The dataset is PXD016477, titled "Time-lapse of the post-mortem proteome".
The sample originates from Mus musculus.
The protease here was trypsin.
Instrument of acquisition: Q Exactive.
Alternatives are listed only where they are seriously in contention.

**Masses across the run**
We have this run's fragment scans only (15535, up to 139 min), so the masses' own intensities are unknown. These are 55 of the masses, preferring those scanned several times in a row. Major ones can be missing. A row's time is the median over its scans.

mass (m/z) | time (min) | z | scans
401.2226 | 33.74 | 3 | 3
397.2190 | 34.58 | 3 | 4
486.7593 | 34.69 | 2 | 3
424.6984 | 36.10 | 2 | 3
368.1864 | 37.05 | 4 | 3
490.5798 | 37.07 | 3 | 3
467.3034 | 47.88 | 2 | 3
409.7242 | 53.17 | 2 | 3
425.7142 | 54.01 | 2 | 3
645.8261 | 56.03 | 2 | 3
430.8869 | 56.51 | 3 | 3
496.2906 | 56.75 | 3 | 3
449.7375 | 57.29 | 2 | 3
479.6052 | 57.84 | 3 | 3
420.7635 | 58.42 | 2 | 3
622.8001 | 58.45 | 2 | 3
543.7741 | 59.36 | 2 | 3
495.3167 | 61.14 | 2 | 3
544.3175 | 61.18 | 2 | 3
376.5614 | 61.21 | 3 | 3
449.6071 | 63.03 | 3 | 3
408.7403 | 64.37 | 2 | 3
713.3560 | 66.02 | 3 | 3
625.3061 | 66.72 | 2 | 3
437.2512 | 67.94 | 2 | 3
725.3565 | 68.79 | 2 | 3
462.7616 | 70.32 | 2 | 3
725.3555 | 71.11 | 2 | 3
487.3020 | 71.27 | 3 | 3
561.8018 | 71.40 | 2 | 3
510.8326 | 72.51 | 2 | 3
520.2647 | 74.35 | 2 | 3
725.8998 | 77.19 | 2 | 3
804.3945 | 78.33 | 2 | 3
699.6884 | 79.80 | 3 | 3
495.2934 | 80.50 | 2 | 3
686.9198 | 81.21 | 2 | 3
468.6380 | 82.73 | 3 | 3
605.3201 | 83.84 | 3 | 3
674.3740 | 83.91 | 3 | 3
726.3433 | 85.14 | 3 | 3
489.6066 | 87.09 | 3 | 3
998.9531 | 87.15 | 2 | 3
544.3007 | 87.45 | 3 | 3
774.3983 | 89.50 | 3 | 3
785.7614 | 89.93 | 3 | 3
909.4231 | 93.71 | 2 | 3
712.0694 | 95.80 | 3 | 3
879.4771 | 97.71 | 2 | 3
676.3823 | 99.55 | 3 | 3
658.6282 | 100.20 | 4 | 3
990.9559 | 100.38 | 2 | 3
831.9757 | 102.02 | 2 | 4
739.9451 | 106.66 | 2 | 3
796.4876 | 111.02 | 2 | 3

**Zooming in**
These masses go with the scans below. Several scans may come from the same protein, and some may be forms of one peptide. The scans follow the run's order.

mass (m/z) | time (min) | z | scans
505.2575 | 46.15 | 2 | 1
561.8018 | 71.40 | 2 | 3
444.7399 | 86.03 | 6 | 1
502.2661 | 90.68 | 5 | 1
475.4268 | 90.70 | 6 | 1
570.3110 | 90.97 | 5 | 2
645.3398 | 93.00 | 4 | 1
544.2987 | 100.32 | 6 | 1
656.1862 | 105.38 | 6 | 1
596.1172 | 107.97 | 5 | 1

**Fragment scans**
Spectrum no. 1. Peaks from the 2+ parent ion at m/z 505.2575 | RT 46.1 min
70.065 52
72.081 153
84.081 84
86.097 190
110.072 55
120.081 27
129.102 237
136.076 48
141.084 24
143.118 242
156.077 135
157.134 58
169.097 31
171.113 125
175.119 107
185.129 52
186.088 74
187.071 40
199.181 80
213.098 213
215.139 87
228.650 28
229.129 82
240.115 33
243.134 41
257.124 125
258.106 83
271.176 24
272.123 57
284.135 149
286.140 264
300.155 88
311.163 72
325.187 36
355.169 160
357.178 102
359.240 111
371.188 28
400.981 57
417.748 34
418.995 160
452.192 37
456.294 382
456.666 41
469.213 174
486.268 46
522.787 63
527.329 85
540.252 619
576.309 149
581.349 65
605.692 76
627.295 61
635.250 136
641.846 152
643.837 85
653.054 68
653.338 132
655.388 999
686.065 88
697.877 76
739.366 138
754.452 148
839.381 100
Peak annotations: 156.077 y1; 213.098 y2; 284.135 y3; 355.169 y4; 469.213 y5; 540.252 y6; 653.338 y7; 171.113 b2; 286.140 b3; 357.178 b4; 452.192 y5-NH3; 143.118 a2; 257.124 int ANA; 258.106 int ADA; 300.155 int DAL; 72.081 immonium V; 86.097 immonium L/I; 110.072 immonium H
Candidates, best first:
  VADALANAAGH (99%)
Protein: a variant or close relative of Hemoglobin subunit alpha (Hba, P01942)

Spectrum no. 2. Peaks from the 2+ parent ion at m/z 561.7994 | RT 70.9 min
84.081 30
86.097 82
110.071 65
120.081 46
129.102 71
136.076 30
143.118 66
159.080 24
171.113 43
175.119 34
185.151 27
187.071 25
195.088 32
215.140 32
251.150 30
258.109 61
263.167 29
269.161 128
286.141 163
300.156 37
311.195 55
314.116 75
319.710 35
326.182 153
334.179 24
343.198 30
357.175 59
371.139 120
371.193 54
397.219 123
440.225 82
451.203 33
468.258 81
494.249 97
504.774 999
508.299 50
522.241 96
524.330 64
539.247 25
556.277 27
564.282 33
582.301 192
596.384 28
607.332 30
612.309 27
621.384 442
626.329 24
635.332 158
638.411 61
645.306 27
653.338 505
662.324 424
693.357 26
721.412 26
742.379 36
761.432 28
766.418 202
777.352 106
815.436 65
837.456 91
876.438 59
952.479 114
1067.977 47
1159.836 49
Against scan 1, the neutral mass is about 113.08 Da heavier. Recurring here: that scan's b2, b3 and b4. Moved by the same mass: scan 1's y1 to 269.161 (y2 here), y2 to 326.182 (y3 here), y3 to 397.219 (y4 here), y4 to 468.258 (y5 here), y5 to 582.301 (y6 here).
Peak annotations: 269.161 y2; 326.182 y3; 397.219 y4; 468.258 y5; 582.301 y6; 653.338 y7; 766.418 y8; 837.456 y9; 952.479 y10; 171.113 b2; 286.141 b3; 357.175 b4; 251.150 y2-H2O; 143.118 a2; 258.109 int ADA; 300.156 int DAL; 371.193 int ADAL; 86.097 immonium L/I; 110.071 immonium H
Candidates, best first:
  VADALANAAGHL (99%)
Protein: a variant or close relative of Hemoglobin subunit alpha (Hba, P01942)

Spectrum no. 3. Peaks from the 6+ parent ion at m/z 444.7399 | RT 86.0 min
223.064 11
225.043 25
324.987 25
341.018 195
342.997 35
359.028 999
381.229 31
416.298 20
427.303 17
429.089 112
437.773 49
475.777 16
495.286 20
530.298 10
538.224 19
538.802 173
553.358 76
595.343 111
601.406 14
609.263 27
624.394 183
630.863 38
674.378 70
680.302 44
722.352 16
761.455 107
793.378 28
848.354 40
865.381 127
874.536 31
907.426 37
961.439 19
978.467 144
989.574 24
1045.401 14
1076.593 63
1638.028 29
Peak annotations: 416.298 y3; 553.358 y4; 624.394 y5; 761.455 y6; 381.229 y6^2+; 874.536 y7; 437.773 y7^2+; 989.574 y8; 495.286 y8^2+; 1076.593 y9; 538.802 y9^2+; 595.343 y10^2+; 630.863 y11^2+; 674.378 y12^2+; 530.298 y15^3+; 865.381 b9; 978.467 b10; 848.354 b9-NH3; 961.439 b10-NH3
Candidates, best first:
  ANAAGHLDDLPGALSALSDLHAHKLR (99%)
Protein: a variant or close relative of Hemoglobin subunit alpha (Hba, P01942)

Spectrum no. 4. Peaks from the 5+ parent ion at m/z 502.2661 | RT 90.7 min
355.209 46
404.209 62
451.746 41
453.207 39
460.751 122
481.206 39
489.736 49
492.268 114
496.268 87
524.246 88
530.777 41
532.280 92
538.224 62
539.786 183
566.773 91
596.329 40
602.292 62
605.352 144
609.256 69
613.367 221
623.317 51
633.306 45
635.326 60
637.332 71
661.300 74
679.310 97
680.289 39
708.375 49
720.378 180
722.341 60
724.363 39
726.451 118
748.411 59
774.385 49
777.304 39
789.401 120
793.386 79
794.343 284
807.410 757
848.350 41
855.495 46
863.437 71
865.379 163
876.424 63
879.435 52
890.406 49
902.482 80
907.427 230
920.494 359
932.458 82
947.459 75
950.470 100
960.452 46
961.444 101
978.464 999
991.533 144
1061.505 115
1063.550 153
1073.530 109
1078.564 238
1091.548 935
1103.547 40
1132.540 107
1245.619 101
Peak annotations: 355.209 y3; 492.268 y4; 605.352 y5; 720.378 y6; 807.410 y7; 404.209 y7^2+; 920.494 y8; 460.751 y8^2+; 991.533 y9; 496.268 y9^2+; 1078.564 y10; 539.786 y10^2+; 596.329 y11^2+; 635.326 b7; 748.411 b8; 863.437 b9; 978.464 b10; 489.736 b10^2+; 1091.548 b11; 1245.619 b13; 623.317 b13^2+; 789.401 y7-H2O; 902.482 y8-H2O; 451.746 y8-H2O^2+; 530.777 y10-H2O^2+; 960.452 b10-H2O; 961.444 b10-NH3; 1073.530 b11-H2O; 950.470 a10; 1063.550 a11; 453.207 int SDLH; 481.206 int HLDD
Candidates, best first:
  LANAAGHLDDLPGALSALSDLHAHK (99%)
Protein: a variant or close relative of Hemoglobin subunit alpha (Hba, P01942)

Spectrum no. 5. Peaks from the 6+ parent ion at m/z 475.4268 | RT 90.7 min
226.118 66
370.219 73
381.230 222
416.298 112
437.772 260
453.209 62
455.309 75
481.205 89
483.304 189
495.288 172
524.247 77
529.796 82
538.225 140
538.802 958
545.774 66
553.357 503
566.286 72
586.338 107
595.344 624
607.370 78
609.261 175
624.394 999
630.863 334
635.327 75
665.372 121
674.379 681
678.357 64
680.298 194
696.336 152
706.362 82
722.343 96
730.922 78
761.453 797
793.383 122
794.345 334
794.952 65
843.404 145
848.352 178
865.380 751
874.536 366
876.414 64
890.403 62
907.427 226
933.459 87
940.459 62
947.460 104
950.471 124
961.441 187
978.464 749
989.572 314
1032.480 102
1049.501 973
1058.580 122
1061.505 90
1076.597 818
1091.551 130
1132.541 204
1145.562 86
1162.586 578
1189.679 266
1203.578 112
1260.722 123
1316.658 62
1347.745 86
Relative to scan 3, this peptide measures about 184.12 Da heavier. Shared peaks include scan 3's y7^2+, y8, y8^2+, y9, y9^2+, y10^2+, y11^2+ and y12^2+. Shifted by that mass: that scan's b9 to 1049.501 (b11 here), b10 to 1162.586 (b12 here).
Peak annotations: 416.298 y3; 553.357 y4; 624.394 y5; 761.453 y6; 381.230 y6^2+; 874.536 y7; 437.772 y7^2+; 989.572 y8; 495.288 y8^2+; 1076.597 y9; 538.802 y9^2+; 1189.679 y10; 595.344 y10^2+; 1260.722 y11; 630.863 y11^2+; 1347.745 y12; 674.379 y12^2+; 730.922 y13^2+; 794.952 y15^2+; 706.362 b8; 1049.501 b11; 1162.586 b12; 1316.658 b14; 607.370 y5-NH3; 1058.580 y9-H2O; 529.796 y9-H2O^2+; 586.338 y10-H2O^2+; 665.372 y12-H2O^2+; 1032.480 b11-NH3; 1145.562 b12-NH3; 226.118 int PGA; 453.209 int SDLH; 481.205 int HLDD
Candidates, best first:
  ALANAAGHLDDLPGALSALSDLHAHKLR (99%)
Protein: a variant or close relative of Hemoglobin subunit alpha (Hba, P01942)

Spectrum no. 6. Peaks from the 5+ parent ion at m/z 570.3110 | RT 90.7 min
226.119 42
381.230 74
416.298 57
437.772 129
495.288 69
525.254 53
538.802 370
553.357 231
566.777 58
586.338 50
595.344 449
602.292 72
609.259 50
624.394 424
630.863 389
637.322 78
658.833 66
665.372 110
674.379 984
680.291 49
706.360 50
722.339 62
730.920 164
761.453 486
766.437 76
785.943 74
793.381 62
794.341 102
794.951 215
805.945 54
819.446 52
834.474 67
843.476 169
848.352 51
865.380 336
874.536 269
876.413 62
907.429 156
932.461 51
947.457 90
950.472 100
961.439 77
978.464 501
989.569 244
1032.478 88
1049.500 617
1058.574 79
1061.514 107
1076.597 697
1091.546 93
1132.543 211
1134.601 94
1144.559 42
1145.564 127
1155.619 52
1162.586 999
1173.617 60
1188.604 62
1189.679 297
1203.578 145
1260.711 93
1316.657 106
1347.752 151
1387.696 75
The same neutral mass as scan 5, at another charge and at about the same time. Recurring here: that scan's y10, y10^2+, y11, y11^2+, y12, y12^2+, y13^2+ and y15^2+.
Peak annotations: 416.298 y3; 553.357 y4; 624.394 y5; 761.453 y6; 381.230 y6^2+; 874.536 y7; 437.772 y7^2+; 989.569 y8; 495.288 y8^2+; 1076.597 y9; 538.802 y9^2+; 1189.679 y10; 595.344 y10^2+; 1260.711 y11; 630.863 y11^2+; 1347.752 y12; 674.379 y12^2+; 730.920 y13^2+; 766.437 y14^2+; 794.951 y15^2+; 843.476 y16^2+; 706.360 b8; 819.446 b9; 1049.500 b11; 525.254 b11^2+; 1162.586 b12; 1316.657 b14; 658.833 b14^2+; 1387.696 b15; 586.338 y10-H2O^2+; 665.372 y12-H2O^2+; 785.943 y15-H2O^2+; 834.474 y16-H2O^2+; 1032.478 b11-NH3; 1145.564 b12-NH3; 226.119 int PGA
Candidates, best first:
  ALANAAGHLDDLPGALSALSDLHAHKLR (99%)
Protein: a variant or close relative of Hemoglobin subunit alpha (Hba, P01942)

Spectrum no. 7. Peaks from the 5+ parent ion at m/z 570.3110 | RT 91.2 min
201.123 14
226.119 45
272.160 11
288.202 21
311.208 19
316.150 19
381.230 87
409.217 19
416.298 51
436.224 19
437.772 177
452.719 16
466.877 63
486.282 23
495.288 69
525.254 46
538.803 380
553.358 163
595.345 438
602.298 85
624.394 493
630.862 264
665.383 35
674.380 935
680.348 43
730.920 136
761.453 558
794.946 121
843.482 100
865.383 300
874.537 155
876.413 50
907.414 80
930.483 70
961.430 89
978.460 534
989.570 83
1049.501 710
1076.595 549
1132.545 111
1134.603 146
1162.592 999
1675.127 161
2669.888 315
Same precursor as scan 6. Recurring here: that scan's y9, y9^2+, y10^2+, y11^2+, y12^2+, y13^2+, y15^2+ and y16^2+.
Peak annotations: 288.202 y2; 416.298 y3; 553.358 y4; 624.394 y5; 761.453 y6; 381.230 y6^2+; 874.537 y7; 437.772 y7^2+; 989.570 y8; 495.288 y8^2+; 1076.595 y9; 538.803 y9^2+; 595.345 y10^2+; 630.862 y11^2+; 674.380 y12^2+; 730.920 y13^2+; 794.946 y15^2+; 843.482 y16^2+; 1049.501 b11; 525.254 b11^2+; 1162.592 b12; 486.282 y8-H2O^2+; 201.123 int LS; 226.119 int PGA; 272.160 int ALS; 316.150 int LSD
Candidates, best first:
  ALANAAGHLDDLPGALSALSDLHAHKLR (99%)
Protein: a variant or close relative of Hemoglobin subunit alpha (Hba, P01942)

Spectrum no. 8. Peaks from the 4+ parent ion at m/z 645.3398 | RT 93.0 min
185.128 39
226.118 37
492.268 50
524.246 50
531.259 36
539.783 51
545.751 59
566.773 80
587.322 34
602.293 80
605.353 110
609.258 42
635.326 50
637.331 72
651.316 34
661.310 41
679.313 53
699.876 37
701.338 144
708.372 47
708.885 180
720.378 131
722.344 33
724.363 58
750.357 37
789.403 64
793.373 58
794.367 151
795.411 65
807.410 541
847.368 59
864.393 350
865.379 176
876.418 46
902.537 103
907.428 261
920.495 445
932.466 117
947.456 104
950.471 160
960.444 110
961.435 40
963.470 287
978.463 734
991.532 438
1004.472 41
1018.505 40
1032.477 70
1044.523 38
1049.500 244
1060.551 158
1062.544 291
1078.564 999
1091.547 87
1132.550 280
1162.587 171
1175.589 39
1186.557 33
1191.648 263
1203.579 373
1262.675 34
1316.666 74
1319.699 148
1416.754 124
Relative to scan 4, the neutral mass is about 71.04 Da heavier. Shared peaks include that scan's y4, y5, y6, y7, y8, y9, y10 and y10^2+. Moved by the same mass: that scan's b10 to 1049.500 (b11 here), b11 to 1162.587 (b12 here), b13 to 1316.666 (b14 here).
Peak annotations: 492.268 y4; 605.353 y5; 720.378 y6; 807.410 y7; 920.495 y8; 991.532 y9; 1078.564 y10; 539.783 y10^2+; 1191.648 y11; 1262.675 y12; 1319.699 y13; 1416.754 y14; 708.885 y14^2+; 185.128 b2; 1049.500 b11; 1162.587 b12; 1316.666 b14; 789.403 y7-H2O; 1060.551 y10-H2O; 587.322 y11-H2O^2+; 699.876 y14-H2O^2+; 1032.477 b11-NH3; 226.118 int PGA
Candidates, best first:
  ALANAAGHLDDLPGALSALSDLHAHK (99%)
Protein: a variant or close relative of Hemoglobin subunit alpha (Hba, P01942)

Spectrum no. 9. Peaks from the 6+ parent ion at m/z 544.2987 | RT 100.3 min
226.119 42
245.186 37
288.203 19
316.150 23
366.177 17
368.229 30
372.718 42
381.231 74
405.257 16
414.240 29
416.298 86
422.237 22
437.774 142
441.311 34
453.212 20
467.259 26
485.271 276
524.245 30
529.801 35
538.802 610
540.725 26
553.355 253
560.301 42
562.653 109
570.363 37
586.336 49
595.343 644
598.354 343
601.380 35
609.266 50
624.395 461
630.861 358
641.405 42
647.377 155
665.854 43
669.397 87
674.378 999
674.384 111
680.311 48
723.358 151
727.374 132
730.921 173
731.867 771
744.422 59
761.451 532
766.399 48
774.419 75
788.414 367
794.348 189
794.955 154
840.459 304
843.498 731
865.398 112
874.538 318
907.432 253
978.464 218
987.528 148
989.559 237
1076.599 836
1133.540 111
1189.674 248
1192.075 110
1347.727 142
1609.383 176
Relative to scan 6, this peptide measures about 413.23 Da heavier. The peaks in common include that scan's y9, y9^2+, y10, y10^2+, y11^2+, y12^2+, y13^2+ and y15^2+. Shifted by that mass, divided by the ion's charge: scan 6's b11^2+ to 731.867 (b15^2+ here).
Peak annotations: 288.203 y2; 416.298 y3; 553.355 y4; 624.395 y5; 761.451 y6; 381.231 y6^2+; 874.538 y7; 437.774 y7^2+; 989.559 y8; 1076.599 y9; 538.802 y9^2+; 1189.674 y10; 595.343 y10^2+; 630.861 y11^2+; 674.378 y12^2+; 730.921 y13^2+; 794.955 y15^2+; 562.653 y16^3+; 414.240 b4; 485.271 b5; 598.354 b6; 669.397 b7; 560.301 b12^2+; 731.867 b15^2+; 788.414 b16^2+; 744.422 y6-NH3; 372.718 y6-NH3^2+; 529.801 y9-H2O^2+; 586.336 y10-H2O^2+; 467.259 b5-H2O; 766.399 b8-NH3; 723.358 b15-NH3^2+; 570.363 a6; 226.119 int PGA; 316.150 int LSD; 366.177 int HLD; 453.212 int SDLH
Candidates, best first:
  KVADALANAAGHLDDLPGALSALSDLHAHKLR (99%)
Protein: a variant or close relative of Hemoglobin subunit alpha (Hba, P01942)

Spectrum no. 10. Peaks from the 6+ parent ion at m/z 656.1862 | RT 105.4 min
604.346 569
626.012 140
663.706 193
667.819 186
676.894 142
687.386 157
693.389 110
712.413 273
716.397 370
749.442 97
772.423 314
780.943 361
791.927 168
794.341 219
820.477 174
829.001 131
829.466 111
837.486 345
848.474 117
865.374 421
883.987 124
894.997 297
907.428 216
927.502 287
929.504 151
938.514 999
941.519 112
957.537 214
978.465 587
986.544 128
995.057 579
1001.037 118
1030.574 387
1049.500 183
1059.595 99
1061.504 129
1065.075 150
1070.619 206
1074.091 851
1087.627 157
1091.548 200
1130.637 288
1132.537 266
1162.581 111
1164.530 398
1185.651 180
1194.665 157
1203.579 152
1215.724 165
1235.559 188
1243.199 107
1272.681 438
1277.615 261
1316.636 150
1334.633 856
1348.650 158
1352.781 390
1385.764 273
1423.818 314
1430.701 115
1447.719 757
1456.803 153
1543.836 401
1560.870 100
Peak annotations: 604.346 y5; 1087.627 y9; 1215.724 y10; 1352.781 y11; 676.894 y11^2+; 1423.818 y12; 712.413 y12^2+; 1560.870 y13; 780.943 y13^2+; 837.486 y14^2+; 894.997 y15^2+; 938.514 y16^2+; 626.012 y16^3+; 995.057 y17^2+; 663.706 y17^3+; 1030.574 y18^2+; 687.386 y18^3+; 1074.091 y19^2+; 716.397 y19^3+; 1130.637 y20^2+; 1194.665 y22^2+; 1243.199 y23^2+; 1334.633 b14; 667.819 b14^2+; 1447.719 b15; 772.423 y13-NH3^2+; 929.504 y16-H2O^2+; 986.544 y17-NH3^2+; 1185.651 y22-H2O^2+; 1316.636 b14-H2O; 1430.701 b15-NH3
Candidates, best first:
  VADALANAAGHLDDLPGALSALSDLHAHKLRVDPVNFK (90%)
Protein: a variant or close relative of Hemoglobin subunit alpha (Hba, P01942)

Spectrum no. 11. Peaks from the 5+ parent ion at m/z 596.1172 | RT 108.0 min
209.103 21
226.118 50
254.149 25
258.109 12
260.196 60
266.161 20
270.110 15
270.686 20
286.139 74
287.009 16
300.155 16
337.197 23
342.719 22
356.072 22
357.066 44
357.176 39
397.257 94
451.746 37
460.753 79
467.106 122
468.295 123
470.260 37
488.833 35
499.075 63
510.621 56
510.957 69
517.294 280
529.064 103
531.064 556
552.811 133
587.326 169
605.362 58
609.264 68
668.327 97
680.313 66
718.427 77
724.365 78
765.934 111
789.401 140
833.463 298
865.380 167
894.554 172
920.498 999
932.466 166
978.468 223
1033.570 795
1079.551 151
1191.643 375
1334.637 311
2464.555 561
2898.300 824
Relative to scan 10, this peptide measures about 955.52 Da lighter. The peaks in common include that scan's b14. Moved by the same mass, divided by the ion's charge: scan 10's y10 to 260.196 (y2 here), y11 to 397.257 (y3 here), y12 to 468.295 (y4 here), y16^2+ to 460.753 (y8^2+ here), y17^2+ to 517.294 (y9^2+ here).
Peak annotations: 260.196 y2; 397.257 y3; 468.295 y4; 605.362 y5; 718.427 y6; 833.463 y7; 920.498 y8; 460.753 y8^2+; 1033.570 y9; 517.294 y9^2+; 552.811 y10^2+; 1191.643 y11; 510.621 y15^3+; 286.139 b3; 357.176 b4; 470.260 b5; 1334.637 b14; 724.365 b15^2+; 451.746 y8-H2O^2+; 587.326 y11-H2O^2+; 209.103 int HA; 226.118 int PGA; 258.109 int ADA; 266.161 int HK; 300.155 int DAL; 337.197 int AHK; 510.957 y15^3+ isotope
Candidates, best first:
  VADALANAAGHLDDLPGALSALSDLHAHKL (99%)
Protein: a variant or close relative of Hemoglobin subunit alpha (Hba, P01942)

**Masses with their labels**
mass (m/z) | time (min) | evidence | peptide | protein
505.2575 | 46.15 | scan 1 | VADALANAAGH | a variant or close relative of Hba
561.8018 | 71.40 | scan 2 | VADALANAAGHL | a variant or close relative of Hba
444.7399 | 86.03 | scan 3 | ANAAGHLDDLPGALSALSDLHAHKLR | a variant or close relative of Hba
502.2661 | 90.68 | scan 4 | LANAAGHLDDLPGALSALSDLHAHK | a variant or close relative of Hba
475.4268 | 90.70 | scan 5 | ALANAAGHLDDLPGALSALSDLHAHKLR | a variant or close relative of Hba
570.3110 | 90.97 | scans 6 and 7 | ALANAAGHLDDLPGALSALSDLHAHKLR | a variant or close relative of Hba
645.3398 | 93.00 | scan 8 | ALANAAGHLDDLPGALSALSDLHAHK | a variant or close relative of Hba
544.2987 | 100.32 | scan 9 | KVADALANAAGHLDDLPGALSALSDLHAHKLR | a variant or close relative of Hba
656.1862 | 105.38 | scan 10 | VADALANAAGHLDDLPGALSALSDLHAHKLRVDPVNFK | a variant or close relative of Hba
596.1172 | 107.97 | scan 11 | VADALANAAGHLDDLPGALSALSDLHAHKL | a variant or close relative of Hba

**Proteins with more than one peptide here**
- Scans 1, 2, 3, 4, 5, 6, 7, 8, 9, 10 and 11: 9 peptides of Hemoglobin subunit alpha (Hba, P01942) or of its close relatives.